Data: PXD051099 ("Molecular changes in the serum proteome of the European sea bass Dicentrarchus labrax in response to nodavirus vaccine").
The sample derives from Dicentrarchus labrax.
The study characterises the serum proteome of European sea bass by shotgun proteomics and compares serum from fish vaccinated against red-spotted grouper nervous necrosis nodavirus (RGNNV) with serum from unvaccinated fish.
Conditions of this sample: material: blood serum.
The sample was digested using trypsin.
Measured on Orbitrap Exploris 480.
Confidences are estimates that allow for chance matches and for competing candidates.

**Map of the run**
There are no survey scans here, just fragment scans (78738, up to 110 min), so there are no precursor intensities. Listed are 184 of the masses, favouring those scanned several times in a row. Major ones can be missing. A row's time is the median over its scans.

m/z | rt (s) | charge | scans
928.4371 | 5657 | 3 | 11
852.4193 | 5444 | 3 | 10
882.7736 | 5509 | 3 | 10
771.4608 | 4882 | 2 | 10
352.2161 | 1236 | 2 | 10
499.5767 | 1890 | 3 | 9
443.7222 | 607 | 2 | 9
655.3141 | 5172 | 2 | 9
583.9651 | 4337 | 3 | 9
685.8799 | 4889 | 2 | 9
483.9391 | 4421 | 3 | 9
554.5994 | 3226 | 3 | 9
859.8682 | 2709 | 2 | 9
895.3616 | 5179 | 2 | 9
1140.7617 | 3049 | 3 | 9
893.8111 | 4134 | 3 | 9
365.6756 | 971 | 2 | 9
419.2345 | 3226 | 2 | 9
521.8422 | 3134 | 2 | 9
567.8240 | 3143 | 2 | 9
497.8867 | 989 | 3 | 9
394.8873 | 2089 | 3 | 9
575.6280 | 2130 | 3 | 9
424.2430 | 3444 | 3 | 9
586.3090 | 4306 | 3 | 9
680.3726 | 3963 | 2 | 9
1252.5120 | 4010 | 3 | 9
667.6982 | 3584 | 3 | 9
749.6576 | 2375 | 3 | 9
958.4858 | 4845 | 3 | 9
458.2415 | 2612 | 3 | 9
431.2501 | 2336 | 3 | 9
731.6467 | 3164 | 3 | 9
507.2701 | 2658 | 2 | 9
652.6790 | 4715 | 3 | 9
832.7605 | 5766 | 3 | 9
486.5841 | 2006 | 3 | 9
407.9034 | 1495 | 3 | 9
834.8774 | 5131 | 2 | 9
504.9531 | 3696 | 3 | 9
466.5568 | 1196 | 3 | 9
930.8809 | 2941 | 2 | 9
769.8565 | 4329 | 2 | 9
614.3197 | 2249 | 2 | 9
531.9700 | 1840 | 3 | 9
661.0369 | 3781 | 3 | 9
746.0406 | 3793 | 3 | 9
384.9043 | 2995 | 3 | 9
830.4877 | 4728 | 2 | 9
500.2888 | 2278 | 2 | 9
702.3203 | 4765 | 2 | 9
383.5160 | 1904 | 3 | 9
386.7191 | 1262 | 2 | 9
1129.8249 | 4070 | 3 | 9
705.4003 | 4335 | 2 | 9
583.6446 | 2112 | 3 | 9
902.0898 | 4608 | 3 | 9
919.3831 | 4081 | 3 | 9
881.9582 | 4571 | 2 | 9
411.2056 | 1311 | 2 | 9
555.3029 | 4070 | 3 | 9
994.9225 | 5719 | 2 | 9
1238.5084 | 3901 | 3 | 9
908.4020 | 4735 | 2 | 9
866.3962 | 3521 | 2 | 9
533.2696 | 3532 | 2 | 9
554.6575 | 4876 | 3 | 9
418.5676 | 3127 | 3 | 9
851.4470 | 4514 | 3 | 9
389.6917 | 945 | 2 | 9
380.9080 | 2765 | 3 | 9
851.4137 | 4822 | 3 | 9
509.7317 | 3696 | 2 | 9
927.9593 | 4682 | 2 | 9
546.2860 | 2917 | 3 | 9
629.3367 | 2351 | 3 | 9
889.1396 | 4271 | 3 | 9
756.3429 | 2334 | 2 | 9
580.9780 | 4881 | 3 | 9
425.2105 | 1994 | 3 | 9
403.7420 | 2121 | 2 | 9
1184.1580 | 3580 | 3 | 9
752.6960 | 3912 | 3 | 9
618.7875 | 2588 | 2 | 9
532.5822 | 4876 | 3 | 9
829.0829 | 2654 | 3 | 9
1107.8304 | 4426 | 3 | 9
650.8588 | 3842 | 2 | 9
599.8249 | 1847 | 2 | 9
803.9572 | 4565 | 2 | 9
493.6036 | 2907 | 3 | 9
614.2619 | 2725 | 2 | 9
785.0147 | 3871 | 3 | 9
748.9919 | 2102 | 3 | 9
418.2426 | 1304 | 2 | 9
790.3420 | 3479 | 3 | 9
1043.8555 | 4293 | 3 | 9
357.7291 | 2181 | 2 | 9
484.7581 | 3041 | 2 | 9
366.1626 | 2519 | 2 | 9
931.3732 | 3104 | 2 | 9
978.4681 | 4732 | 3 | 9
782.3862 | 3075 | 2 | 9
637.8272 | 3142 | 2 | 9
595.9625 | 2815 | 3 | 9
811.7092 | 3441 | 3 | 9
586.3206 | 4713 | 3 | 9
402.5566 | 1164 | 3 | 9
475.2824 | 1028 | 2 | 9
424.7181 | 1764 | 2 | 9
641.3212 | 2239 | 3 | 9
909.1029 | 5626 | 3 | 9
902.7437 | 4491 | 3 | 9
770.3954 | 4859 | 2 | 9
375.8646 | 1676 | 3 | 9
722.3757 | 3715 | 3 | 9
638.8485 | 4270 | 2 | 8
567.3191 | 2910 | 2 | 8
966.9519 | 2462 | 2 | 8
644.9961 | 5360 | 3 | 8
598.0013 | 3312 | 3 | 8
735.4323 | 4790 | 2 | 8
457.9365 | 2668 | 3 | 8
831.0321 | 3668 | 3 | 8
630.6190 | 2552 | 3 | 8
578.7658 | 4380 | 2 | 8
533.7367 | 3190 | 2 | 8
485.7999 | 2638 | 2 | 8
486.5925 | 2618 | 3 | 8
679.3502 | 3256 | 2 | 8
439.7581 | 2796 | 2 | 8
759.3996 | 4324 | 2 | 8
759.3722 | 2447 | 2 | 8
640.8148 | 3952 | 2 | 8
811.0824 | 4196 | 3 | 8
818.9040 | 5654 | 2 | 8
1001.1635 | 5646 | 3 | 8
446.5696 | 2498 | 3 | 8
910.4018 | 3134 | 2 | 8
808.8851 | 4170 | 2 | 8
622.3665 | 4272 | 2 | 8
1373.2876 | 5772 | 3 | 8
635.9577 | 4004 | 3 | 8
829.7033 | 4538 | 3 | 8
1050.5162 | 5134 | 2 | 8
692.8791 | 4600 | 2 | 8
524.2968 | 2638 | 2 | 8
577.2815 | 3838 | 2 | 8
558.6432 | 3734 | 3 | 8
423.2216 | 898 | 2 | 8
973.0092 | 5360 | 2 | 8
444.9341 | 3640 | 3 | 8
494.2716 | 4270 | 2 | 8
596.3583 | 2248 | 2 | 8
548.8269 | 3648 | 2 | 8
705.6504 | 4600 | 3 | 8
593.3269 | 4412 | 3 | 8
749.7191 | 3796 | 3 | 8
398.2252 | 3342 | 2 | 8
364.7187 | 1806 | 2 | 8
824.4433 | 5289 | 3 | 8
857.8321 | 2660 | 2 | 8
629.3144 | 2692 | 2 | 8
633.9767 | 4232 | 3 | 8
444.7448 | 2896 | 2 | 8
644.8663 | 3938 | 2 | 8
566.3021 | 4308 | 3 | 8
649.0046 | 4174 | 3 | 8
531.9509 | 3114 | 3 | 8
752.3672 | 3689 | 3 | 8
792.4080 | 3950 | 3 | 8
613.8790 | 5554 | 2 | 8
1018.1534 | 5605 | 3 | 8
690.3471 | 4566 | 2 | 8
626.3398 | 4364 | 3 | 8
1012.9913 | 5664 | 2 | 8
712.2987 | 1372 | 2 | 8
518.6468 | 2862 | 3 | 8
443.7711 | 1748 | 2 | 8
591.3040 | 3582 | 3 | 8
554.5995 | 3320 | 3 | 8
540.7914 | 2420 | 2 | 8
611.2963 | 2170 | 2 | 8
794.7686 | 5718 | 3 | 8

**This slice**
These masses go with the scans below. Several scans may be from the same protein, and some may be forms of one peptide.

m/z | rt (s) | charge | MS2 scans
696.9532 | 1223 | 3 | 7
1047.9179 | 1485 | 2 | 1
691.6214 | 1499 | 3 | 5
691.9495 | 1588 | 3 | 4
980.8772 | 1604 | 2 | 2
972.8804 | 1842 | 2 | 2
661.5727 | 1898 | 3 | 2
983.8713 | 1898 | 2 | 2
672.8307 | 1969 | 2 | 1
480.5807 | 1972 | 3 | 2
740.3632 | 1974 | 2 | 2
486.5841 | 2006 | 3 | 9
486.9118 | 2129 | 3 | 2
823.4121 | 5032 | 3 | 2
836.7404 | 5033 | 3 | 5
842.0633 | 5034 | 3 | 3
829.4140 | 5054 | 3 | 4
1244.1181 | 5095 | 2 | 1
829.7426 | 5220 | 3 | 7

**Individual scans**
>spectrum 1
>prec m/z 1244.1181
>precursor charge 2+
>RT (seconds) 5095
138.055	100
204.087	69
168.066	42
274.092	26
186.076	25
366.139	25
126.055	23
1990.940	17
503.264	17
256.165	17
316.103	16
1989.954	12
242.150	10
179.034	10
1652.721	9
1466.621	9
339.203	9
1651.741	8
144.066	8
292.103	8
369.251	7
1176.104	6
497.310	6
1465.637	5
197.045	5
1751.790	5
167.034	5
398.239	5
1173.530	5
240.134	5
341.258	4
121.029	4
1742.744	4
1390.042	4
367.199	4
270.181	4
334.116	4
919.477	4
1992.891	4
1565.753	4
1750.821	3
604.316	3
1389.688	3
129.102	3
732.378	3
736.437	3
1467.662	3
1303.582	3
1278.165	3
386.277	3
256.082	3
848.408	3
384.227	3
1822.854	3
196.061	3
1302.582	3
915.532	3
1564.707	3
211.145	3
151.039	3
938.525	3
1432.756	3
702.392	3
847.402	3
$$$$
Leading candidate: VGVLQPAAVSVYEYYDQTPC(+57.02)VK picked at isotope +1
P(correct): 0.99
From: NTR domain-containing protein (A0A8C4F0G1)
Ions assigned:
- 503.264: y4
- 604.316: y5 +T
- 732.378: y6 +Q
- 847.402: y7 +D
- 1173.530: y9 +YY
- 1302.582: y10 +E
- 1465.637: y11 +Y
- 1564.707: y12 +V
- 1651.741: y13 +S
- 1750.821: y14 +V
- 1989.954: y17 +PAA
- 256.165: b3 +VGV
- 369.251: b4 +L
- 497.310: b5 +Q
- 736.437: b8 +PAA
- 129.102: a2
- 341.258: a4
- 848.408: y7 13C
- 1303.582: y10 13C

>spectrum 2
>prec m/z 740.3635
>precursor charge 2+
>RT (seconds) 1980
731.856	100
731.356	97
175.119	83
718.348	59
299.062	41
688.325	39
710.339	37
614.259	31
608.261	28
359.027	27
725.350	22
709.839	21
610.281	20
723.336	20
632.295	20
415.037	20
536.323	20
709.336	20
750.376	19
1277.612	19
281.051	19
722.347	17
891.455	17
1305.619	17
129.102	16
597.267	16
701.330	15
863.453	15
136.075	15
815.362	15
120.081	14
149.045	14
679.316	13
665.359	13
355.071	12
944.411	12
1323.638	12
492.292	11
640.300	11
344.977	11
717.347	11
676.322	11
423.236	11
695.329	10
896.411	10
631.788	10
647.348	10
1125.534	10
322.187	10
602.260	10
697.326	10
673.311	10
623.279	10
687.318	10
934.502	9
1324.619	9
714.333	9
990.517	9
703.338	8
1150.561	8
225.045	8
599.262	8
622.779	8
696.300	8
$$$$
Leading candidate: ISHTQPEEITFR with a sodium ion in place of a proton (+21.982 Da); the site is not settled
P(correct): 0.90
From: NTR domain-containing protein (A0A8C4F0G1)
Ions assigned:
- 175.119: y1 +R
- 322.187: y2 +F
- 423.236: y3 +T
- 536.323: y4 +I
- 665.359: y5 +E
- 640.300: y10^2+
- 815.362: b7
- 944.411: b8 +E
- 1305.619: b11 +ITF
- 647.348: y5-H2O
- 896.411: y7-NH3
- 1125.534: y9-NH3
- 631.788: y10-NH3^2+
- 1277.612: a11
- 731.356: parent-H2O^2+
- 731.856: parent-NH3^2+
- 120.081: immonium F

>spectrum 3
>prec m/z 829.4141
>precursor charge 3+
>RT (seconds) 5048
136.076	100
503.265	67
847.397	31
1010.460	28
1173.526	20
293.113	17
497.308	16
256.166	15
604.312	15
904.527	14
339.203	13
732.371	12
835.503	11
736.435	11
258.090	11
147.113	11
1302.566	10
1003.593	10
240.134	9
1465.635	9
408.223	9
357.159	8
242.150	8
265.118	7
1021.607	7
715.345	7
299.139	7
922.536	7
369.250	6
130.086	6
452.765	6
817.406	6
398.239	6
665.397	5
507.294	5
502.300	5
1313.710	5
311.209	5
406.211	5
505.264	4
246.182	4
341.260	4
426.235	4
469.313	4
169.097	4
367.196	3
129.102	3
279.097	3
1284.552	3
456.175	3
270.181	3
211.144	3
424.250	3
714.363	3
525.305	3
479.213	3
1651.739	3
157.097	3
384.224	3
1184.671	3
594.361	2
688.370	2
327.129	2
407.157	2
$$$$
Leading candidate: VGVLQPAAVSVYEYYDQTPC(+57.02)VK
P(correct): 0.99
From: NTR domain-containing protein (A0A8C4F0G1)
Ions assigned:
- 147.113: y1 +K
- 246.182: y2 +V
- 406.211: y3 +C(+57.02)
- 503.265: y4 +P
- 604.312: y5 +T
- 732.371: y6 +Q
- 847.397: y7 +D
- 1010.460: y8 +Y
- 1173.526: y9 +Y
- 1302.566: y10 +E
- 1465.635: y11 +Y
- 1651.739: y13 +SV
- 157.097: b2 +VG
- 256.166: b3 +V
- 369.250: b4 +L
- 497.308: b5 +Q
- 594.361: b6 +P
- 665.397: b7 +A
- 736.435: b8 +A
- 835.503: b9 +V
- 922.536: b10 +S
- 1021.607: b11 +V
- 1184.671: b12 +Y
- 1313.710: b13 +E
- 130.086: y1-NH3
- 714.363: y6-H2O
- 715.345: y6-NH3
- 1284.552: y10-H2O
- 904.527: b10-H2O
- 1003.593: b11-H2O
- 129.102: a2
- 469.313: a5
- 169.097: int(PA)
- 240.134: int(PAA)
- 242.150: int(LQ)
- 258.090: int(PC(+57.02))
- 265.118: int(YE-CO)
- 270.181: int(GVL)
- 279.097: int(YD)
- 293.113: int(YE)
- 339.203: int(LQP)
- 357.159: int(PC(+57.02)V)
- 398.239: int(GVLQ)
- 407.157: int(YDQ)
- 426.235: int(PAAVS)
- 456.175: int(YEY)
- 479.213: int(SVYE)
- 525.305: int(PAAVSV)
- 136.076: immonium Y

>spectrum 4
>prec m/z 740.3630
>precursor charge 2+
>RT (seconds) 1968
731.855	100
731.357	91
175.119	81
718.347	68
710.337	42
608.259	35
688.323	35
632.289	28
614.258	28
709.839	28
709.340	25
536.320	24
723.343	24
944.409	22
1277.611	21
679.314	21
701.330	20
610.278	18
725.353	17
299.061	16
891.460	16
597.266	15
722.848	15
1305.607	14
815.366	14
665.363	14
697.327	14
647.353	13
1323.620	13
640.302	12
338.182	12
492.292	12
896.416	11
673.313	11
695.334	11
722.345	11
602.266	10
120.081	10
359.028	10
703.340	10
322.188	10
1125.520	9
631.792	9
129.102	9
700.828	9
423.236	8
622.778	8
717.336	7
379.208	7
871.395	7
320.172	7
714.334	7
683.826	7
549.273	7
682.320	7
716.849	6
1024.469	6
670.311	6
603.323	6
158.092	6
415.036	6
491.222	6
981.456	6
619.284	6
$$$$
Same precursor as scan 2 and at about the same time. Recurring here: that scan's b8, b11, y1, y2, y3, y4, y5 and y10^2+.
Leading candidate: ISHTQPEEITFR, carrying a sodium ion in place of a proton (+21.982 Da) at an undetermined site
P(correct): 0.90
From: NTR domain-containing protein (A0A8C4F0G1)
Ions assigned:
- 175.119: y1 +R
- 322.188: y2 +F
- 423.236: y3 +T
- 536.320: y4 +I
- 665.363: y5 +E
- 640.302: y10^2+
- 683.826: y11^2+ +S
- 338.182: b3 +ISH
- 815.366: b7
- 944.409: b8 +E
- 1305.607: b11 +ITF
- 158.092: y1-NH3
- 647.353: y5-H2O
- 896.416: y7-NH3
- 1024.469: y8-NH3
- 1125.520: y9-NH3
- 631.792: y10-NH3^2+
- 320.172: b3-H2O
- 1277.611: a11
- 731.357: parent-H2O^2+
- 731.855: parent-NH3^2+
- 120.081: immonium F

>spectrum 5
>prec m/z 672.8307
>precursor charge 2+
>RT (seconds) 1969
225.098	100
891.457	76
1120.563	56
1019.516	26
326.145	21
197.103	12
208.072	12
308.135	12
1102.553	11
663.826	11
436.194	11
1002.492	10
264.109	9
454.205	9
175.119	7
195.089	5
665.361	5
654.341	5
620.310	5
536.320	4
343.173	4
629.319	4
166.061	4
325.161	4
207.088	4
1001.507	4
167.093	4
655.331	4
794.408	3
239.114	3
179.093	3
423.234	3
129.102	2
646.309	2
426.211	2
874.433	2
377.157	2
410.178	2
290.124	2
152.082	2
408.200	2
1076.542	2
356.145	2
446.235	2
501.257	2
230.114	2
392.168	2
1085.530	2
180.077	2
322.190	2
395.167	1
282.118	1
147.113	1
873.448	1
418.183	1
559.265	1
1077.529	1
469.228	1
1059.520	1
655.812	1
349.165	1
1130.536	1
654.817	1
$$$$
Against scan 4, this peptide measures about 135.06 Da lighter. The peaks in common include that scan's y1, y2, y3, y4 and y5.
Leading candidate: SHTQPEEITFR
P(correct): 0.99
From: NTR domain-containing protein (A0A8C4F0G1)
Ions assigned:
- 175.119: y1 +R
- 322.190: y2 +F
- 423.234: y3 +T
- 536.320: y4 +I
- 665.361: y5 +E
- 794.408: y6 +E
- 891.457: y7 +P
- 446.235: y7^2+
- 1019.516: y8 +Q
- 1120.563: y9 +T
- 629.319: y10^2+ +H
- 225.098: b2 +SH
- 326.145: b3 +T
- 454.205: b4 +Q
- 873.448: y7-H2O
- 874.433: y7-NH3
- 1001.507: y8-H2O
- 1002.492: y8-NH3
- 501.257: y8-H2O^2+
- 1102.553: y9-H2O
- 620.310: y10-H2O^2+
- 207.088: b2-H2O
- 308.135: b3-H2O
- 436.194: b4-H2O
- 197.103: a2
- 426.211: a4
- 663.826: parent-H2O^2+
- 230.114: int(TQ)
- 239.114: int(HT)
- 356.145: int(PEE)
- 469.228: int(PEEI)

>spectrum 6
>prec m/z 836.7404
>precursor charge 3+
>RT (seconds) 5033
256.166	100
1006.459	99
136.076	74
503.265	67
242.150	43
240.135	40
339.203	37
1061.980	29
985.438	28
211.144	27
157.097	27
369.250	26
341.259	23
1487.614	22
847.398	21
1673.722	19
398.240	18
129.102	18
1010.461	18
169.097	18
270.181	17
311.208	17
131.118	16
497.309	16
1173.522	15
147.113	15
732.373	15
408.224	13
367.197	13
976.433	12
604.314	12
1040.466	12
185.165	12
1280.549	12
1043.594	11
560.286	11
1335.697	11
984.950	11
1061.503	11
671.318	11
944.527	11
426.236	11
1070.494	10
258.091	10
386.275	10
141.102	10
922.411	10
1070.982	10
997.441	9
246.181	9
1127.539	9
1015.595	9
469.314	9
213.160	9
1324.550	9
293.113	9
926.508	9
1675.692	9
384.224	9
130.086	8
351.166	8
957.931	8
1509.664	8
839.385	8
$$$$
Against scan 3, this peptide measures about 21.98 Da heavier. The peaks in common include scan 3's y1, y2, y4, y5, y6, y7, y8 and y9. Shifted by that mass: scan 3's b13 to 1335.697, y10 to 1324.550, y11 to 1487.614, y13 to 1673.722.
Leading candidate: VGVLQPAAVSVYEYYDQTPC(+57.02)VK with a sodium ion in place of a proton (+21.982 Da) (unlocalised)
P(correct): 0.90
From: NTR domain-containing protein (A0A8C4F0G1)
Ions assigned:
- 147.113: y1 +K
- 246.181: y2 +V
- 503.265: y4 +PC(+57.02)
- 604.314: y5 +T
- 732.373: y6 +Q
- 847.398: y7 +D
- 1010.461: y8 +Y
- 1173.522: y9 +Y
- 1324.550: y10 +E(+21.98)
- 1487.614: y11 +Y
- 1673.722: y13 +SV
- 922.411: y15^2+ +AV
- 957.931: y16^2+ +A
- 1006.459: y17^2+ +P
- 1070.494: y18^2+ +Q
- 157.097: b2 +VG
- 256.166: b3 +V
- 369.250: b4 +L
- 497.309: b5 +Q
- 1335.697: b13
- 130.086: y1-NH3
- 1061.980: y18-NH3^2+
- 129.102: a2
- 469.314: a5
- 141.102: int(PA-CO)
- 169.097: int(PA)
- 185.165: int(VL-CO)
- 213.160: int(VL)
- 240.135: int(PAA)
- 242.150: int(LQ)
- 258.091: int(PC(+57.02))
- 270.181: int(GVL)
- 339.203: int(LQP)
- 398.240: int(GVLQ)
- 426.236: int(PAAVS)
- 136.076: immonium Y

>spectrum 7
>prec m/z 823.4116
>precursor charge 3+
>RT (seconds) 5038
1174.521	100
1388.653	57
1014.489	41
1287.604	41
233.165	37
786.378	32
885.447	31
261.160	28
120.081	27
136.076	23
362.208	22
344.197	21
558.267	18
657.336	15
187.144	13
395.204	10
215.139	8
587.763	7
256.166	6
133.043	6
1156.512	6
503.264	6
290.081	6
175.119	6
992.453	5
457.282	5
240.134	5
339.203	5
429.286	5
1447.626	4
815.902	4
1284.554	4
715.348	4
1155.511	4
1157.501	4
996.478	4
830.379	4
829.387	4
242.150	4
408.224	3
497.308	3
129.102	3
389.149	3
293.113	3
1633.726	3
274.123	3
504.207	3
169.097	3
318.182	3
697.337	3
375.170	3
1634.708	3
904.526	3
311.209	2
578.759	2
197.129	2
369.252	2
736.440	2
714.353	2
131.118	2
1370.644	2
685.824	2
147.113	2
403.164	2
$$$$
Leading candidate: VGVLQPAAVSVYEYYDQT(-18.01)PC(+57.02)VK
P(correct): 0.25
Lower-ranked matches: VGVLQPAAVSVYEYYD(-18.01)QTPC(+57.02)VK (0.15); something else (0.60)
Too few site-determining ions to place the modification firmly.
From: NTR domain-containing protein (A0A8C4F0G1), if the peptide is right
Ions assigned under the best match:
- 147.113: y1 +K
- 503.264: y4 +PC(+57.02)V
- 714.353: y6 +QT(-18.01)
- 829.387: y7 +D
- 992.453: y8 +Y
- 1155.511: y9 +Y
- 1284.554: y10 +E
- 1447.626: y11 +Y
- 1633.726: y13 +SV
- 256.166: b3 +VGV
- 369.252: b4 +L
- 497.308: b5 +Q
- 736.440: b8 +PAA
- 697.337: y6-NH3
- 904.526: b10-H2O
- 129.102: a2
- 133.043: immonium C(cam)
- 136.076: immonium Y
- 1156.512: y9 13C

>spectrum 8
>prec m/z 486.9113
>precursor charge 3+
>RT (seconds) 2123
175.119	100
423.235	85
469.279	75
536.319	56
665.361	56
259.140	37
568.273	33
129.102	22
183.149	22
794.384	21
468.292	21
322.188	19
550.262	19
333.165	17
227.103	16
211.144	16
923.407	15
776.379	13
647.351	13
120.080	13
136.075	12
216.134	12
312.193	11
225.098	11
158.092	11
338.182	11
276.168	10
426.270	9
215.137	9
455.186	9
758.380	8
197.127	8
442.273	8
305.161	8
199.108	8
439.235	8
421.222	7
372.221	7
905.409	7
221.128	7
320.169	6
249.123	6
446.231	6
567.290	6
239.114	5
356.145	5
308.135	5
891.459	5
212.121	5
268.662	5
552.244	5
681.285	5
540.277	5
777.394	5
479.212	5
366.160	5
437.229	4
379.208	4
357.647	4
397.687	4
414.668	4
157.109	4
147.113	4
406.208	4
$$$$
Relative to scan 4, this peptide measures about 21.00 Da lighter. The peaks in common include that scan's b3, y1, y2, y3, y4 and y5. Shifted by that mass: scan 4's b8 to 923.407.
Leading candidate: ISHTQ(+0.98)PEEITFR
P(correct): 0.99
From: NTR domain-containing protein (A0A8C4F0G1)
Ions assigned:
- 175.119: y1 +R
- 322.188: y2 +F
- 423.235: y3 +T
- 212.121: y3^2+
- 536.319: y4 +I
- 268.662: y4^2+
- 665.361: y5 +E
- 891.459: y7 +PE
- 446.231: y7^2+
- 338.182: b3 +ISH
- 568.273: b5 +TQ(+0.98)
- 333.165: b6^2+ +P
- 397.687: b7^2+ +E
- 923.407: b8 +E
- 157.109: y1-H2O
- 158.092: y1-NH3
- 305.161: y2-NH3
- 406.208: y3-NH3
- 647.351: y5-H2O
- 437.229: y7-H2O^2+
- 320.169: b3-H2O
- 421.222: b4-H2O
- 550.262: b5-H2O
- 540.277: a5
- 197.127: int(IT-H2O)
- 199.108: int(Q(+0.98)P-CO)
- 215.137: int(IT)
- 221.128: int(TF-CO)
- 225.098: int(SH)
- 227.103: int(Q(+0.98)P)
- 239.114: int(HT)
- 249.123: int(TF)
- 356.145: int(Q(+0.98)PE)
- 455.186: int(SHTQ(+0.98))
- 120.080: immonium F

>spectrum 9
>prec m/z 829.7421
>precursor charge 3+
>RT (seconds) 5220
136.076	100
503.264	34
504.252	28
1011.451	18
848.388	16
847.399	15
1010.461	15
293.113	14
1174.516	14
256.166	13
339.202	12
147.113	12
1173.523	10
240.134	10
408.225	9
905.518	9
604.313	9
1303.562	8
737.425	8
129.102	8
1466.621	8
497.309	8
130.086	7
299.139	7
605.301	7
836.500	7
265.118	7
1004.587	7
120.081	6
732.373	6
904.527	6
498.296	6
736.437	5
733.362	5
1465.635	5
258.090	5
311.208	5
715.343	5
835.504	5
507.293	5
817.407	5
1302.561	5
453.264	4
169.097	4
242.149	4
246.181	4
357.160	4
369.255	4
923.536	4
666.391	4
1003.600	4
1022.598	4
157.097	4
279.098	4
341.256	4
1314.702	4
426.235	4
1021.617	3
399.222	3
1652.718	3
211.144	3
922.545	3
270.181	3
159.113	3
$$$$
Leading candidate: VGVLQPAAVSVYEYYDQ(+0.98)TPC(+57.02)VK
P(correct): 0.45
Lower-ranked matches: something else (0.55)
From: NTR domain-containing protein (A0A8C4F0G1), if the peptide is right
Ions assigned:
- 147.113: y1 +K
- 246.181: y2 +V
- 503.264: y4 +PC(+57.02)
- 604.313: y5 +T
- 733.362: y6 +Q(+0.98)
- 848.388: y7 +D
- 1011.451: y8 +Y
- 1174.516: y9 +Y
- 1303.562: y10 +E
- 1466.621: y11 +Y
- 1652.718: y13 +SV
- 157.097: b2 +VG
- 256.166: b3 +V
- 369.255: b4 +L
- 497.309: b5 +Q
- 736.437: b8 +PAA
- 835.504: b9 +V
- 922.545: b10 +S
- 1021.617: b11 +V
- 130.086: y1-NH3
- 715.343: y6-H2O
- 904.527: b10-H2O
- 905.518: b10-NH3
- 1003.600: b11-H2O
- 1004.587: b11-NH3
- 129.102: a2
- 341.256: a4
- 169.097: int(PA)
- 240.134: int(PAA)
- 242.149: int(LQ)
- 258.090: int(PC(+57.02))
- 265.118: int(YE-CO)
- 270.181: int(GVL)
- 279.098: int(YD)
- 293.113: int(YE)
- 339.202: int(LQP)
- 357.160: int(PC(+57.02)V)
- 426.235: int(PAAVS)
- 136.076: immonium Y

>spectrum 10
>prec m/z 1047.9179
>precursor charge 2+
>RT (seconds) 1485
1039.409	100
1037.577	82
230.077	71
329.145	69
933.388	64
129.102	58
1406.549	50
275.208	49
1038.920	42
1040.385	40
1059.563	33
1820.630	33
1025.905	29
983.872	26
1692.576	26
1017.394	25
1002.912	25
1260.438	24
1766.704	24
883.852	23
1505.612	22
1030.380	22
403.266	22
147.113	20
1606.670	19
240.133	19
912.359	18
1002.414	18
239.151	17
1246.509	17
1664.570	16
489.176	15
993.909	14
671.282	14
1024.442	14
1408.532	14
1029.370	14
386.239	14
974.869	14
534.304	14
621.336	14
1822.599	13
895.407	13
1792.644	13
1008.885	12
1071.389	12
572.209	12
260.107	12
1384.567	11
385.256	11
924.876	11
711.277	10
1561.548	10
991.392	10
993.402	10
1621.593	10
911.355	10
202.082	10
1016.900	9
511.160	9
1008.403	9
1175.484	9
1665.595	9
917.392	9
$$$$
Leading candidate: NDVC(+57.02)TVC(+57.02)AEENC(+57.02)SMQKK plus a sodium ion in place of a proton (+21.982 Da), site not determined
P(correct): 0.90
From: NTR domain-containing protein (A0A8C4F0G1)
Ions assigned:
- 147.113: y1 +K
- 275.208: y2 +K
- 403.266: y3 +Q
- 534.304: y4 +M
- 621.336: y5 +S
- 895.407: y7 +NC(+57.02)
- 1024.442: y8 +E
- 1175.484: y9 +E(+21.98)
- 1246.509: y10 +A
- 1406.549: y11 +C(+57.02)
- 1505.612: y12 +V
- 1606.670: y13 +T
- 1766.704: y14 +C(+57.02)
- 883.852: y14^2+
- 933.388: y15^2+ +V
- 230.077: b2 +ND
- 329.145: b3 +V
- 489.176: b4 +C(+57.02)
- 1071.389: b9
- 1561.548: b13
- 1692.576: b14 +M
- 1820.630: b15 +Q
- 974.869: b16^2+ +K
- 129.102: y1-H2O
- 385.256: y3-H2O
- 386.239: y3-NH3
- 924.876: y15-NH3^2+
- 572.209: b5-H2O
- 671.282: b6-H2O
- 202.082: a2
- 1664.570: a14
- 1792.644: a15
- 1038.920: parent-H2O^2+
- 1039.409: parent-NH3^2+
- 260.107: int(VC(+57.02))

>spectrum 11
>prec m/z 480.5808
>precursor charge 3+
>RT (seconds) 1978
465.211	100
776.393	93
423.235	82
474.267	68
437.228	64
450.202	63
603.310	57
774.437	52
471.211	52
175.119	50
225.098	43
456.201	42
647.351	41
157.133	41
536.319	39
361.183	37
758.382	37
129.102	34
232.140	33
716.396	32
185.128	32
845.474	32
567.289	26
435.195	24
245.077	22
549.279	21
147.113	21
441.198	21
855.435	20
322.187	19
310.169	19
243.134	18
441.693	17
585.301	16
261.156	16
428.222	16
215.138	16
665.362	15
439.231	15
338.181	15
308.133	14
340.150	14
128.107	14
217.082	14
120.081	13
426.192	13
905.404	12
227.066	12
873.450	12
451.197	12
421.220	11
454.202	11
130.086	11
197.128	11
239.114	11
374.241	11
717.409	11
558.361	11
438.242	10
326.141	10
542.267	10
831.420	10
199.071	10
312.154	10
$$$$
Compared with scan 8, this peptide measures about 18.99 Da lighter. Shared peaks include that scan's b3, y1, y2, y3, y4 and y5.
Leading candidate: ISHTQPE(-18.01)EITFR
P(correct): 0.60
Lower-ranked matches: ISHTQPEE(-18.01)ITFR (0.30)
Too few site-determining ions to place the modification firmly.
From: NTR domain-containing protein (A0A8C4F0G1)
Ions assigned under the best match:
- 175.119: y1 +R
- 322.187: y2 +F
- 423.235: y3 +T
- 536.319: y4 +I
- 665.362: y5 +E
- 776.393: y6 +E(-18.01)
- 873.450: y7 +P
- 437.228: y7^2+
- 338.181: b3 +ISH
- 439.231: b4 +T
- 567.289: b5 +Q
- 647.351: y5-H2O
- 758.382: y6-H2O
- 855.435: y7-H2O
- 428.222: y7-H2O^2+
- 421.220: b4-H2O
- 549.279: b5-H2O
- 454.202: int(SHTQ)
- 120.081: immonium F

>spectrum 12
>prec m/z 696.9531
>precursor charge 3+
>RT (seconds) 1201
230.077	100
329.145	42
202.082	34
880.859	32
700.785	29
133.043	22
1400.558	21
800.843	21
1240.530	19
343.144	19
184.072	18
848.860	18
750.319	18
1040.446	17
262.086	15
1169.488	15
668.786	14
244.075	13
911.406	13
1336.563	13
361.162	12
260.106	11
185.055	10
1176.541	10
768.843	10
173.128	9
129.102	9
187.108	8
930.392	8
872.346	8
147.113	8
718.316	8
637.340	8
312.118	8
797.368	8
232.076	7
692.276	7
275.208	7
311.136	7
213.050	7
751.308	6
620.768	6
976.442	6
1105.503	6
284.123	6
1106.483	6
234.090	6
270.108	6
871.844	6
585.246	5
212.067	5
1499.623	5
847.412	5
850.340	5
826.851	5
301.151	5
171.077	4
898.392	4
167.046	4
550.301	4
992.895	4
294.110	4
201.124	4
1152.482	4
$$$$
Compared with scan 10, the neutral mass is about 5.98 Da lighter. Recurring here: that scan's b2, b3, y1 and y2. Moved by the same mass, divided by the ion's charge: that scan's y9 to 1169.488, y10 to 1240.530, y11 to 1400.558, y12 to 1499.623, y14^2+ to 880.859.
Leading candidate: NDVC(+57.02)TVC(+57.02)AEENC(+57.02)SM(+15.99)QKK
P(correct): 0.99
From: NTR domain-containing protein (A0A8C4F0G1)
Ions assigned:
- 147.113: y1 +K
- 275.208: y2 +K
- 550.301: y4 +M(+15.99)Q
- 637.340: y5 +S
- 797.368: y6 +C(+57.02)
- 911.406: y7 +N
- 1040.446: y8 +E
- 1169.488: y9 +E
- 585.246: y9^2+
- 1240.530: y10 +A
- 620.768: y10^2+
- 1400.558: y11 +C(+57.02)
- 700.785: y11^2+
- 1499.623: y12 +V
- 750.319: y12^2+
- 800.843: y13^2+ +T
- 880.859: y14^2+ +C(+57.02)
- 930.392: y15^2+ +V
- 230.077: b2 +ND
- 329.145: b3 +V
- 129.102: y1-H2O
- 847.412: y7-CH4SO
- 1336.563: y11-CH4SO
- 668.786: y11-CH4SO^2+
- 692.276: y11-NH3^2+
- 718.316: y12-CH4SO^2+
- 768.843: y13-CH4SO^2+
- 848.860: y14-CH4SO^2+
- 871.844: y14-H2O^2+
- 872.346: y14-NH3^2+
- 898.392: y15-CH4SO^2+
- 212.067: b2-H2O
- 213.050: b2-NH3
- 311.136: b3-H2O
- 312.118: b3-NH3
- 202.082: a2
- 301.151: a3
- 173.128: int(TV-CO)
- 201.124: int(TV)
- 232.076: int(C(+57.02)A)
- 234.090: int(C(+57.02)T-CO)
- 244.075: int(C(+57.02)T-H2O)
- 260.106: int(VC(+57.02))
- 262.086: int(C(+57.02)T)
- 133.043: immonium C(cam)

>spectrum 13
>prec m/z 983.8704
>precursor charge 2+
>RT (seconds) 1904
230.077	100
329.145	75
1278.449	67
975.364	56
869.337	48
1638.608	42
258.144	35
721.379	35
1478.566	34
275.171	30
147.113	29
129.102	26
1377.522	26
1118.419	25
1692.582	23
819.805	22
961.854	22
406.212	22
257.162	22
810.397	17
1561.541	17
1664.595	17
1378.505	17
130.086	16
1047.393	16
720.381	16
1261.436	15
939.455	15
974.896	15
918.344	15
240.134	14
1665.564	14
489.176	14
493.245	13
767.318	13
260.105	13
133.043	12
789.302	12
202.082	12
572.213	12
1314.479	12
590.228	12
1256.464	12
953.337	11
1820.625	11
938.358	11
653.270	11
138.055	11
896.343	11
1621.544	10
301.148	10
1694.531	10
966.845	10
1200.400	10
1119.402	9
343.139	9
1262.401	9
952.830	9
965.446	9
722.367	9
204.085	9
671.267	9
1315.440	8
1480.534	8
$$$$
Relative to scan 10, this peptide measures about 128.09 Da lighter. Recurring here: scan 10's b2, b3, b4, b13, b14, b15 and y1. Moved by the same mass: scan 10's y3 to 275.171 (y2 here), y4 to 406.212 (y3 here), y5 to 493.245 (y4 here), y7 to 767.318 (y6 here), y9 to 1047.393 (y8 here).
Leading candidate: NDVC(+57.02)TVC(+57.02)AEENC(+57.02)SMQK and a sodium ion in place of a proton (+21.982 Da), position not fixed by the fragments
P(correct): 0.90
From: NTR domain-containing protein (A0A8C4F0G1)
Ions assigned:
- 147.113: y1 +K
- 275.171: y2 +Q
- 406.212: y3 +M
- 493.245: y4 +S
- 653.270: y5 +C(+57.02)
- 767.318: y6 +N
- 918.344: y7 +E(+21.98)
- 1047.393: y8 +E
- 1118.419: y9 +A
- 1278.449: y10 +C(+57.02)
- 1377.522: y11 +V
- 1478.566: y12 +T
- 1638.608: y13 +C(+57.02)
- 819.805: y13^2+
- 869.337: y14^2+ +V
- 230.077: b2 +ND
- 329.145: b3 +V
- 489.176: b4 +C(+57.02)
- 590.228: b5 +T
- 1314.479: b11
- 1561.541: b13 +C(+57.02)S
- 1692.582: b14 +M
- 1820.625: b15 +Q
- 129.102: y1-H2O
- 130.086: y1-NH3
- 257.162: y2-H2O
- 258.144: y2-NH3
- 1261.436: y10-NH3
- 572.213: b5-H2O
- 202.082: a2
- 301.148: a3
- 975.364: parent-NH3^2+
- 260.105: int(VC(+57.02))
- 133.043: immonium C(cam)

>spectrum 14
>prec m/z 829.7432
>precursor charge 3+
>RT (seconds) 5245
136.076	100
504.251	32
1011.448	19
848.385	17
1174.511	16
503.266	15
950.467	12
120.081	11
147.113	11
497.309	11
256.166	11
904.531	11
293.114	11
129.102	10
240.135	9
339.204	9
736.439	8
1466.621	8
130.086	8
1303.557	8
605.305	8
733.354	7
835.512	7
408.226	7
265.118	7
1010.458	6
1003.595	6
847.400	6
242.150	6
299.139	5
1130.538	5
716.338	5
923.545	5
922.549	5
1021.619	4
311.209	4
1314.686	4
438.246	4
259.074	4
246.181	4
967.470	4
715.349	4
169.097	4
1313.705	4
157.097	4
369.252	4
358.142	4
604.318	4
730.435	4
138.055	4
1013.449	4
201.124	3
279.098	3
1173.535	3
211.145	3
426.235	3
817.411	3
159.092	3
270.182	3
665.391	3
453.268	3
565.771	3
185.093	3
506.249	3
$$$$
Relative to scan 3, this peptide measures about 0.99 Da heavier. Shared peaks include that scan's b9, b10, b11, b13, y1, y2, y4 and y5. Moved by the same mass: that scan's y6 to 733.354, y7 to 848.385, y8 to 1011.448, y9 to 1174.511, y10 to 1303.557.
Leading candidate: VGVLQPAAVSVYEYYDQ(+0.98)TPC(+57.02)VK
P(correct): 0.85
Lower-ranked matches: something else (0.15)
From: NTR domain-containing protein (A0A8C4F0G1)
Ions assigned:
- 147.113: y1 +K
- 246.181: y2 +V
- 503.266: y4 +PC(+57.02)
- 604.318: y5 +T
- 733.354: y6 +Q(+0.98)
- 848.385: y7 +D
- 1011.448: y8 +Y
- 1174.511: y9 +Y
- 1303.557: y10 +E
- 1466.621: y11 +Y
- 157.097: b2 +VG
- 256.166: b3 +V
- 369.252: b4 +L
- 497.309: b5 +Q
- 665.391: b7 +PA
- 736.439: b8 +A
- 835.512: b9 +V
- 922.549: b10 +S
- 1021.619: b11 +V
- 1313.705: b13 +YE
- 130.086: y1-NH3
- 715.349: y6-H2O
- 716.338: y6-NH3
- 904.531: b10-H2O
- 1003.595: b11-H2O
- 129.102: a2
- 169.097: int(PA)
- 240.135: int(PAA)
- 242.150: int(LQ)
- 265.118: int(YE-CO)
- 270.182: int(GVL)
- 279.098: int(YD)
- 293.114: int(YE)
- 339.204: int(LQP)
- 426.235: int(PAAVS)
- 136.076: immonium Y
- 923.545: b10 13C

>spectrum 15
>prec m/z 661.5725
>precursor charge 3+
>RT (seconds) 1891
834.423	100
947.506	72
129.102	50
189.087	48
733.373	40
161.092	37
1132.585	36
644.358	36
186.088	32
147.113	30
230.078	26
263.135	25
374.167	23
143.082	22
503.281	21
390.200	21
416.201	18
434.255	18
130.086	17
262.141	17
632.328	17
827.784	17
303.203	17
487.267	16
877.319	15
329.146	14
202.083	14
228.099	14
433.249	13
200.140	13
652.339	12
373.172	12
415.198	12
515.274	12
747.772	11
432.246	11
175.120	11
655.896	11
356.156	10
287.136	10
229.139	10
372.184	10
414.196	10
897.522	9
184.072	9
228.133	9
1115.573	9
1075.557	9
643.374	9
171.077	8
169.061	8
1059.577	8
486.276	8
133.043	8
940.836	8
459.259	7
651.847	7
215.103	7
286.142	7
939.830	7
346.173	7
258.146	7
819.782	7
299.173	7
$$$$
Leading candidate: NDVC(+57.02)TVC(+57.02)AEENC(+57.02)SMQK and a calcium ion in place of two protons (+37.947 Da), position not fixed by the fragments
P(correct): 0.40
Lower-ranked matches: something else (0.60)
From: NTR domain-containing protein (A0A8C4F0G1), if the peptide is right
Ions assigned:
- 147.113: y1 +K
- 747.772: y12^2+
- 827.784: y13^2+ +C(+57.02)
- 877.319: y14^2+ +V
- 230.078: b2 +ND
- 329.146: b3 +V
- 129.102: y1-H2O
- 130.086: y1-NH3
- 258.146: y2-NH3
- 202.083: a2
- 655.896: parent-NH3^3+
- 133.043: immonium C(cam)

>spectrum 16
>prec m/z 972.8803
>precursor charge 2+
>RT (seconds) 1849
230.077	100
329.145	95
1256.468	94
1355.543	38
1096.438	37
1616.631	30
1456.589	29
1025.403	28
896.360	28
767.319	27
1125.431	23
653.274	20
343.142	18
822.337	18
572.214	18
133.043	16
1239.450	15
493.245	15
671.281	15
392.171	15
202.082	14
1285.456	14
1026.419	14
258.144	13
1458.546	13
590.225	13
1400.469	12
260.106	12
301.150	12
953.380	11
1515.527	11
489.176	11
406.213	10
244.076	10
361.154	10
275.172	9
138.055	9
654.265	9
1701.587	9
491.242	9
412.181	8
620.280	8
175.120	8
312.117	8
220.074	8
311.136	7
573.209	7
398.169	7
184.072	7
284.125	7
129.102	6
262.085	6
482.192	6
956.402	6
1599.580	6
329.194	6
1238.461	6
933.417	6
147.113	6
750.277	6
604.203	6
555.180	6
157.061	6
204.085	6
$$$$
Relative to scan 13, this peptide measures about 21.98 Da lighter. Recurring here: that scan's b4, b5, y1, y2, y3, y4, y5 and y6. Moved by the same mass: scan 13's y7 to 896.360, y8 to 1025.403, y9 to 1096.438, y10 to 1256.468, y11 to 1355.543.
Leading candidate: NDVC(+57.02)TVC(+57.02)AEENC(+57.02)SMQK
P(correct): 0.99
From: NTR domain-containing protein (A0A8C4F0G1)
Ions assigned:
- 147.113: y1 +K
- 275.172: y2 +Q
- 406.213: y3 +M
- 493.245: y4 +S
- 653.274: y5 +C(+57.02)
- 767.319: y6 +N
- 896.360: y7 +E
- 1025.403: y8 +E
- 1096.438: y9 +A
- 1256.468: y10 +C(+57.02)
- 1355.543: y11 +V
- 1456.589: y12 +T
- 1616.631: y13 +C(+57.02)
- 230.077: b2 +ND
- 329.145: b3 +V
- 489.176: b4 +C(+57.02)
- 590.225: b5 +T
- 129.102: y1-H2O
- 258.144: y2-NH3
- 1238.461: y10-H2O
- 1239.450: y10-NH3
- 1599.580: y13-NH3
- 311.136: b3-H2O
- 312.117: b3-NH3
- 572.214: b5-H2O
- 671.281: b6-H2O
- 202.082: a2
- 301.150: a3
- 244.076: int(C(+57.02)T-H2O)
- 260.106: int(VC(+57.02))
- 262.085: int(C(+57.02)T)
- 343.142: int(VC(+57.02)T-H2O)
- 361.154: int(VC(+57.02)T)
- 133.043: immonium C(cam)

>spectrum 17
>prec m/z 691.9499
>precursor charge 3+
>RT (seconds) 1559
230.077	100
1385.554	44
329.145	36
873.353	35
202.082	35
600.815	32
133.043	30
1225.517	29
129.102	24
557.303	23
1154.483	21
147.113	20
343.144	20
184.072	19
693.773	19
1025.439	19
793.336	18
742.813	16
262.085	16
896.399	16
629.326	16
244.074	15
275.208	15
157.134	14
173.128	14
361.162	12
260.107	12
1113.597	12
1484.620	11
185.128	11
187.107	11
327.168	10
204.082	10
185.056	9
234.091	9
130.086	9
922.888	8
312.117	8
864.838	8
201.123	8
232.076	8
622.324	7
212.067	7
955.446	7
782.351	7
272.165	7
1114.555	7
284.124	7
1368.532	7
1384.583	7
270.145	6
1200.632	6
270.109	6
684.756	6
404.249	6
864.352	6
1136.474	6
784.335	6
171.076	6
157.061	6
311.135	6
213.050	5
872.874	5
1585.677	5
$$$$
Relative to scan 12, this peptide measures about 15.01 Da lighter. The peaks in common include scan 12's b2, b3, y1 and y2. Shifted by that mass: scan 12's y5 to 622.324, y6 to 782.351, y7 to 896.399, y8 to 1025.439, y9 to 1154.483.
Leading candidate: NDVC(+57.02)TVC(+57.02)AEENC(+57.02)SMQ(+0.98)KK
P(correct): 0.99
From: NTR domain-containing protein (A0A8C4F0G1)
Ions assigned:
- 147.113: y1 +K
- 275.208: y2 +K
- 404.249: y3 +Q(+0.98)
- 622.324: y5 +SM
- 782.351: y6 +C(+57.02)
- 896.399: y7 +N
- 1025.439: y8 +E
- 1154.483: y9 +E
- 1225.517: y10 +A
- 1385.554: y11 +C(+57.02)
- 1484.620: y12 +V
- 742.813: y12^2+
- 1585.677: y13 +T
- 793.336: y13^2+
- 873.353: y14^2+ +C(+57.02)
- 922.888: y15^2+ +V
- 230.077: b2 +ND
- 329.145: b3 +V
- 129.102: y1-H2O
- 130.086: y1-NH3
- 1136.474: y9-H2O
- 1368.532: y11-NH3
- 784.335: y13-H2O^2+
- 864.352: y14-H2O^2+
- 864.838: y14-NH3^2+
- 212.067: b2-H2O
- 213.050: b2-NH3
- 311.135: b3-H2O
- 312.117: b3-NH3
- 202.082: a2
- 173.128: int(TV-CO)
- 201.123: int(TV)
- 204.082: int(C(+57.02)A-CO)
- 232.076: int(C(+57.02)A)
- 234.091: int(C(+57.02)T-CO)
- 244.074: int(C(+57.02)T-H2O)
- 260.107: int(VC(+57.02))
- 262.085: int(C(+57.02)T)
- 133.043: immonium C(cam)

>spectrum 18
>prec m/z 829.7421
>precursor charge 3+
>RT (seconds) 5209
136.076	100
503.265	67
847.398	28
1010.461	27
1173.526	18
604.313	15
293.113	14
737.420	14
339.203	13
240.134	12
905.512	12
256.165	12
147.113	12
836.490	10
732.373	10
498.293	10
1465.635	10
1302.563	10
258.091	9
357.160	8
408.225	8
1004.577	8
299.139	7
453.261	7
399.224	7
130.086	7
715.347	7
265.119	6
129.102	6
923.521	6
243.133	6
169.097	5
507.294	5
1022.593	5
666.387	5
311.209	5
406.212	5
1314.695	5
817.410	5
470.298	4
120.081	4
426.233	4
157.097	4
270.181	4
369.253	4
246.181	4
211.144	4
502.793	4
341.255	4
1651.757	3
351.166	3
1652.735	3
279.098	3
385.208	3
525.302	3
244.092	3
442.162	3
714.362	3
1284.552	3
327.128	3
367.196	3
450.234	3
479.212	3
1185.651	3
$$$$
The same precursor as scan 14. A modification may sit on another residue here, which would move the fragments between the two sites. Recurring here: scan 14's b2, b3, b4, y1, y2, y4 and y5.
Leading candidate: VGVLQ(+0.98)PAAVSVYEYYDQTPC(+57.02)VK
P(correct): 0.99
From: NTR domain-containing protein (A0A8C4F0G1)
Ions assigned:
- 147.113: y1 +K
- 246.181: y2 +V
- 406.212: y3 +C(+57.02)
- 503.265: y4 +P
- 604.313: y5 +T
- 732.373: y6 +Q
- 847.398: y7 +D
- 1010.461: y8 +Y
- 1173.526: y9 +Y
- 1302.563: y10 +E
- 1465.635: y11 +Y
- 157.097: b2 +VG
- 256.165: b3 +V
- 369.253: b4 +L
- 498.293: b5 +Q(+0.98)
- 666.387: b7 +PA
- 737.420: b8 +A
- 836.490: b9 +V
- 923.521: b10 +S
- 1022.593: b11 +V
- 1185.651: b12 +Y
- 1314.695: b13 +E
- 130.086: y1-NH3
- 714.362: y6-H2O
- 715.347: y6-NH3
- 1284.552: y10-H2O
- 905.512: b10-H2O
- 1004.577: b11-H2O
- 129.102: a2
- 341.255: a4
- 470.298: a5
- 169.097: int(PA)
- 240.134: int(PAA)
- 243.133: int(LQ(+0.98))
- 244.092: int(DQ)
- 258.091: int(PC(+57.02))
- 265.119: int(YE-CO)
- 270.181: int(GVL)
- 279.098: int(YD)
- 293.113: int(YE)
- 339.203: int(PAAV)
- 357.160: int(PC(+57.02)V)
- 399.224: int(GVLQ(+0.98))
- 426.233: int(PAAVS)
- 442.162: int(YYD)
- 479.212: int(SVYE)
- 525.302: int(PAAVSV)
- 136.076: immonium Y

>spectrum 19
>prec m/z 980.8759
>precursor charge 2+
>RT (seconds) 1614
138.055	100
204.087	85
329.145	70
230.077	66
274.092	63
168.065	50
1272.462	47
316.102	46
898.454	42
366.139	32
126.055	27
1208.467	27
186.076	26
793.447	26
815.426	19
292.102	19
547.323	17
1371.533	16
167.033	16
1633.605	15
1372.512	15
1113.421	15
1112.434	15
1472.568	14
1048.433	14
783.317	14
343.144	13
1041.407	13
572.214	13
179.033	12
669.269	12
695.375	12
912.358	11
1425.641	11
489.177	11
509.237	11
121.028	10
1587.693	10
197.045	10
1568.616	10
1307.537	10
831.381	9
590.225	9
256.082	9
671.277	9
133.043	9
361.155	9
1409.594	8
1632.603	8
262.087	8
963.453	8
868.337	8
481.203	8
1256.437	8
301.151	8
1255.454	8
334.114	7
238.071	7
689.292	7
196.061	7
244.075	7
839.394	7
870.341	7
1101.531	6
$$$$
Relative to scan 16, the neutral mass is about 15.99 Da heavier. Recurring here: that scan's b2, b3, b4 and b5. Moved by the same mass: scan 16's y4 to 509.237, y5 to 669.269, y6 to 783.317, y7 to 912.358, y8 to 1041.407.
Leading candidate: NDVC(+57.02)TVC(+57.02)AEENC(+57.02)SM(+15.99)QK
P(correct): 0.99
From: NTR domain-containing protein (A0A8C4F0G1)
Ions assigned:
- 509.237: y4
- 669.269: y5 +C(+57.02)
- 783.317: y6 +N
- 912.358: y7 +E
- 1041.407: y8 +E
- 1112.434: y9 +A
- 1272.462: y10 +C(+57.02)
- 1371.533: y11 +V
- 1472.568: y12 +T
- 1632.603: y13 +C(+57.02)
- 230.077: b2 +ND
- 329.145: b3 +V
- 489.177: b4 +C(+57.02)
- 590.225: b5 +T
- 689.292: b6 +V
- 1048.433: y9-CH4SO
- 1208.467: y10-CH4SO
- 1307.537: y11-CH4SO
- 1568.616: y13-CH4SO
- 572.214: b5-H2O
- 671.277: b6-H2O
- 301.151: a3
- 343.144: int(VC(+57.02)T-H2O)
- 361.155: int(VC(+57.02)T)
- 133.043: immonium C(cam)
- 1633.605: y13 13C

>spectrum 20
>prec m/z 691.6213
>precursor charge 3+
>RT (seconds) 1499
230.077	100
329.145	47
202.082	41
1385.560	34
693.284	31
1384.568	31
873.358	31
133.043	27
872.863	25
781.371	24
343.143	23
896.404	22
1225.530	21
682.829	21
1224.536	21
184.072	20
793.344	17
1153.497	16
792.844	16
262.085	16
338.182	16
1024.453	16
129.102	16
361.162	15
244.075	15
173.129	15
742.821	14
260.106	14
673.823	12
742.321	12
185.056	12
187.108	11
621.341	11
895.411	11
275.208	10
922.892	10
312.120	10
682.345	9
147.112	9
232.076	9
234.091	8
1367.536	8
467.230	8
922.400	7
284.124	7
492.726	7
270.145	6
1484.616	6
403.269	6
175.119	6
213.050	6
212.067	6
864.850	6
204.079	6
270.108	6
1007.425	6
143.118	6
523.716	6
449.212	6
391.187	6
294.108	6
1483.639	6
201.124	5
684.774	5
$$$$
Against scan 17, the neutral mass is about 0.99 Da lighter. The peaks in common include scan 17's b2, b3, y1 and y2. Moved by the same mass: scan 17's y3 to 403.269, y5 to 621.341, y6 to 781.371, y7 to 895.411, y8 to 1024.453.
Leading candidate: NDVC(+57.02)TVC(+57.02)AEENC(+57.02)SMQKK
P(correct): 0.99
From: NTR domain-containing protein (A0A8C4F0G1)
Ions assigned:
- 147.112: y1 +K
- 275.208: y2 +K
- 403.269: y3 +Q
- 621.341: y5 +SM
- 781.371: y6 +C(+57.02)
- 391.187: y6^2+
- 895.411: y7 +N
- 1024.453: y8 +E
- 1153.497: y9 +E
- 1224.536: y10 +A
- 1384.568: y11 +C(+57.02)
- 1483.639: y12 +V
- 742.321: y12^2+
- 792.844: y13^2+ +T
- 872.863: y14^2+ +C(+57.02)
- 922.400: y15^2+ +V
- 230.077: b2 +ND
- 329.145: b3 +V
- 129.102: y1-H2O
- 1007.425: y8-NH3
- 1367.536: y11-NH3
- 212.067: b2-H2O
- 213.050: b2-NH3
- 312.120: b3-NH3
- 202.082: a2
- 173.129: int(TV-CO)
- 201.124: int(TV)
- 204.079: int(C(+57.02)A-CO)
- 232.076: int(C(+57.02)A)
- 234.091: int(C(+57.02)T-CO)
- 244.075: int(C(+57.02)T-H2O)
- 260.106: int(VC(+57.02))
- 262.085: int(C(+57.02)T)
- 133.043: immonium C(cam)
- 742.821: y12^2+ 13C
- 793.344: y13^2+ 13C
- 873.358: y14^2+ 13C
- 1225.530: y10 13C
- 1385.560: y11 13C

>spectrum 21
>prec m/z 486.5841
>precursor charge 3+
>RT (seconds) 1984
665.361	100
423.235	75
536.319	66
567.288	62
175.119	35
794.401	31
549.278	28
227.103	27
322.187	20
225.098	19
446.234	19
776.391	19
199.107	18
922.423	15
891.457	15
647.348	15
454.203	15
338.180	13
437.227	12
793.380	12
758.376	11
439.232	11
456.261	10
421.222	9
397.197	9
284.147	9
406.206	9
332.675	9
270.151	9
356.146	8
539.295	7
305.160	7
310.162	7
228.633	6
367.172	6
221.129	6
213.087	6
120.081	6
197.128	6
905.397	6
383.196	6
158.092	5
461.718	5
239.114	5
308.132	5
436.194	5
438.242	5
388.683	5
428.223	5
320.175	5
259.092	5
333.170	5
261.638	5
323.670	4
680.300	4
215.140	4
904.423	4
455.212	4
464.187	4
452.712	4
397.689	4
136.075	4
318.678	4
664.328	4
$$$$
Relative to scan 8, this peptide measures about 0.98 Da lighter. Recurring here: scan 8's b3, y1, y2, y3, y4, y5, y7 and y7^2+. Moved by the same mass, divided by the ion's charge: scan 8's b5 to 567.288, b6^2+ to 332.675, b7^2+ to 397.197, b8 to 922.423.
Leading candidate: ISHTQPEEITFR
P(correct): 0.99
From: NTR domain-containing protein (A0A8C4F0G1)
Ions assigned:
- 175.119: y1 +R
- 322.187: y2 +F
- 423.235: y3 +T
- 536.319: y4 +I
- 665.361: y5 +E
- 794.401: y6 +E
- 891.457: y7 +P
- 446.234: y7^2+
- 338.180: b3 +ISH
- 439.232: b4 +T
- 567.288: b5 +Q
- 284.147: b5^2+
- 332.675: b6^2+ +P
- 793.380: b7 +E
- 397.197: b7^2+
- 922.423: b8 +E
- 461.718: b8^2+
- 158.092: y1-NH3
- 305.160: y2-NH3
- 406.206: y3-NH3
- 647.348: y5-H2O
- 776.391: y6-H2O
- 437.227: y7-H2O^2+
- 320.175: b3-H2O
- 421.222: b4-H2O
- 549.278: b5-H2O
- 323.670: b6-H2O^2+
- 388.683: b7-NH3^2+
- 904.423: b8-H2O
- 905.397: b8-NH3
- 452.712: b8-H2O^2+
- 539.295: a5
- 197.128: int(IT-H2O)
- 199.107: int(PE-CO)
- 215.140: int(IT)
- 225.098: int(SH)
- 227.103: int(PE)
- 239.114: int(HT)
- 259.092: int(EE)
- 356.146: int(PEE)
- 367.172: int(HTQ)
- 454.203: int(SHTQ)
- 120.081: immonium F

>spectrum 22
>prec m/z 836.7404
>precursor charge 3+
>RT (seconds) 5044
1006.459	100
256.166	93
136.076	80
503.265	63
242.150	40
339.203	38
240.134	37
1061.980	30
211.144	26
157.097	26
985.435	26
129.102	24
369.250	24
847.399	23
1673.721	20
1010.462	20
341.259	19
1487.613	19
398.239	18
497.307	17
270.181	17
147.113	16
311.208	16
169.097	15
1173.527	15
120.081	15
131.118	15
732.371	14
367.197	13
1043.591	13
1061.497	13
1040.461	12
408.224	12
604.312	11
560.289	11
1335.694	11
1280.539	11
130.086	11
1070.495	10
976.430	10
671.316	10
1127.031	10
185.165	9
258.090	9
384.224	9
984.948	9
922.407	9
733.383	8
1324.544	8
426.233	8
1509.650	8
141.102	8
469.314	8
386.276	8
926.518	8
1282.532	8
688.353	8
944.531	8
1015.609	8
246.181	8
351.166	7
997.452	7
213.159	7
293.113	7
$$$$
Same precursor as scan 6 and at about the same time. The peaks in common include that scan's y8, y9, y10, y11, y13, y15^2+, y17^2+ and y18^2+.
Leading candidate: VGVLQPAAVSVYEYYDQTPC(+57.02)VK and a sodium ion in place of a proton (+21.982 Da), position not fixed by the fragments
P(correct): 0.90
From: NTR domain-containing protein (A0A8C4F0G1)
Ions assigned:
- 147.113: y1 +K
- 246.181: y2 +V
- 503.265: y4 +PC(+57.02)
- 604.312: y5 +T
- 732.371: y6 +Q
- 847.399: y7 +D
- 1010.462: y8 +Y
- 1173.527: y9 +Y
- 1324.544: y10 +E(+21.98)
- 1487.613: y11 +Y
- 1673.721: y13 +SV
- 922.407: y15^2+ +AV
- 1006.459: y17^2+ +PA
- 1070.495: y18^2+ +Q
- 1127.031: y19^2+ +L
- 157.097: b2 +VG
- 256.166: b3 +V
- 369.250: b4 +L
- 497.307: b5 +Q
- 1335.694: b13
- 130.086: y1-NH3
- 997.452: y17-H2O^2+
- 1061.980: y18-NH3^2+
- 129.102: a2
- 469.314: a5
- 141.102: int(PA-CO)
- 169.097: int(PA)
- 185.165: int(VL-CO)
- 213.159: int(VL)
- 240.134: int(PAA)
- 242.150: int(LQ)
- 258.090: int(PC(+57.02))
- 270.181: int(GVL)
- 339.203: int(LQP)
- 398.239: int(GVLQ)
- 426.233: int(PAAVS)
- 136.076: immonium Y

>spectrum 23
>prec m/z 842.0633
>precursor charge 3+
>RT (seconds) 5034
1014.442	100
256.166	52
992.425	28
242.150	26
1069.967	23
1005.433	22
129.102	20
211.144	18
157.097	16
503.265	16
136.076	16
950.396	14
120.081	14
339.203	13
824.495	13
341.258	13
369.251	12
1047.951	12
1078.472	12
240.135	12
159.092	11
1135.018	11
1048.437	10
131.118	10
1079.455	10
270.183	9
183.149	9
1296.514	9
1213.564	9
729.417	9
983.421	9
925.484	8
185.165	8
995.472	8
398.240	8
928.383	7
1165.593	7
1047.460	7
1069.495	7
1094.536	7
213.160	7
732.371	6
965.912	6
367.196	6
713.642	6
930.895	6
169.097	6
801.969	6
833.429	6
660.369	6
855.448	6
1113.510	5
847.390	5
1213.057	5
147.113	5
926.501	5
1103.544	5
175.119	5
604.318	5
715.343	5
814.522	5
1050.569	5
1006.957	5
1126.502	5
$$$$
Relative to scan 3, the neutral mass is about 37.95 Da heavier. Recurring here: that scan's b2, b3, b4, y1, y4, y5, y6 and y7.
Leading candidate: VGVLQPAAVSVYEYYDQTPC(+57.02)VK and a calcium ion in place of two protons (+37.947 Da), position not fixed by the fragments
P(correct): 0.90
From: NTR domain-containing protein (A0A8C4F0G1)
Ions assigned:
- 147.113: y1 +K
- 503.265: y4 +PC(+57.02)V
- 604.318: y5 +T
- 732.371: y6 +Q
- 847.390: y7 +D
- 965.912: y16^2+
- 1014.442: y17^2+ +P
- 1078.472: y18^2+ +Q
- 1135.018: y19^2+ +L
- 1213.057: y21^2+ +GV
- 157.097: b2 +VG
- 256.166: b3 +V
- 369.251: b4 +L
- 715.343: y6-NH3
- 1005.433: y17-H2O^2+
- 1069.967: y18-NH3^2+
- 1126.502: y19-NH3^2+
- 129.102: a2
- 341.258: a4
- 169.097: int(PA)
- 185.165: int(VL-CO)
- 213.160: int(VL)
- 240.135: int(PAA)
- 242.150: int(LQ)
- 270.183: int(GVL)
- 339.203: int(LQP)
- 398.240: int(GVLQ)
- 136.076: immonium Y
- 1213.564: y21^2+ 13C

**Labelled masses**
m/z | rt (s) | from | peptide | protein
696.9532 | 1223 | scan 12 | NDVC(+57.02)TVC(+57.02)AEENC(+57.02)SM(+15.99)QKK | NTR domain-containing protein (A0A8C4F0G1)
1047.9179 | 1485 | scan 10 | NDVC(+57.02)TVC(+57.02)AEENC(+57.02)SMQKK with a sodium ion in place of a proton (+21.982 Da); the site is not settled | NTR domain-containing protein (A0A8C4F0G1)
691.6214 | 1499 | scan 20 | NDVC(+57.02)TVC(+57.02)AEENC(+57.02)SMQKK | NTR domain-containing protein (A0A8C4F0G1)
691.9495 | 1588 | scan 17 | NDVC(+57.02)TVC(+57.02)AEENC(+57.02)SMQ(+0.98)KK | NTR domain-containing protein (A0A8C4F0G1)
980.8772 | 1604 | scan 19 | NDVC(+57.02)TVC(+57.02)AEENC(+57.02)SM(+15.99)QK | NTR domain-containing protein (A0A8C4F0G1)
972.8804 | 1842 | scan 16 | NDVC(+57.02)TVC(+57.02)AEENC(+57.02)SMQK | NTR domain-containing protein (A0A8C4F0G1)
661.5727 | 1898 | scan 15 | NDVC(+57.02)TVC(+57.02)AEENC(+57.02)SMQK plus a calcium ion in place of two protons (+37.947 Da), site not determined (only a guess) | NTR domain-containing protein (A0A8C4F0G1), if the peptide is right
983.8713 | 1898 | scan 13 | NDVC(+57.02)TVC(+57.02)AEENC(+57.02)SMQK plus a sodium ion in place of a proton (+21.982 Da), site not determined | NTR domain-containing protein (A0A8C4F0G1)
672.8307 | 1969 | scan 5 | SHTQPEEITFR | NTR domain-containing protein (A0A8C4F0G1)
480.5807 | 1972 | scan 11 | ISHTQPE(-18.01)EITFR (site uncertain) | NTR domain-containing protein (A0A8C4F0G1)
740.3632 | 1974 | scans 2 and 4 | ISHTQPEEITFR, carrying a sodium ion in place of a proton (+21.982 Da) at an undetermined site | NTR domain-containing protein (A0A8C4F0G1)
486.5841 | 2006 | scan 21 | ISHTQPEEITFR | NTR domain-containing protein (A0A8C4F0G1)
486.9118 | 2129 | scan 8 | ISHTQ(+0.98)PEEITFR | NTR domain-containing protein (A0A8C4F0G1)
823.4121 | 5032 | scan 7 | VGVLQPAAVSVYEYYDQT(-18.01)PC(+57.02)VK (only a guess) | NTR domain-containing protein (A0A8C4F0G1), if the peptide is right
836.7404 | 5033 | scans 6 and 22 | VGVLQPAAVSVYEYYDQTPC(+57.02)VK plus a sodium ion in place of a proton (+21.982 Da), site not determined | NTR domain-containing protein (A0A8C4F0G1)
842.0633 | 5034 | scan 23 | VGVLQPAAVSVYEYYDQTPC(+57.02)VK with a calcium ion in place of two protons (+37.947 Da) (unlocalised) | NTR domain-containing protein (A0A8C4F0G1)
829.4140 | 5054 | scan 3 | VGVLQPAAVSVYEYYDQTPC(+57.02)VK | NTR domain-containing protein (A0A8C4F0G1)
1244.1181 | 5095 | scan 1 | VGVLQPAAVSVYEYYDQTPC(+57.02)VK picked at isotope +1 | NTR domain-containing protein (A0A8C4F0G1)
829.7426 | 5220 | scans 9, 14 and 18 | VGVLQ(+0.98)PAAVSVYEYYDQTPC(+57.02)VK | NTR domain-containing protein (A0A8C4F0G1)

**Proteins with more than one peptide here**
- Scans 1, 2, 3, 4, 5, 6, 8, 10, 11, 12, 13, 14, 16, 17, 18, 19, 20, 21, 22 and 23: 5 peptides of NTR domain-containing protein (A0A8C4F0G1). These scans cover residues 250-261, 268-289 and 306-322 of its 425 residues. Scans 7, 9 and 15 may belong here too.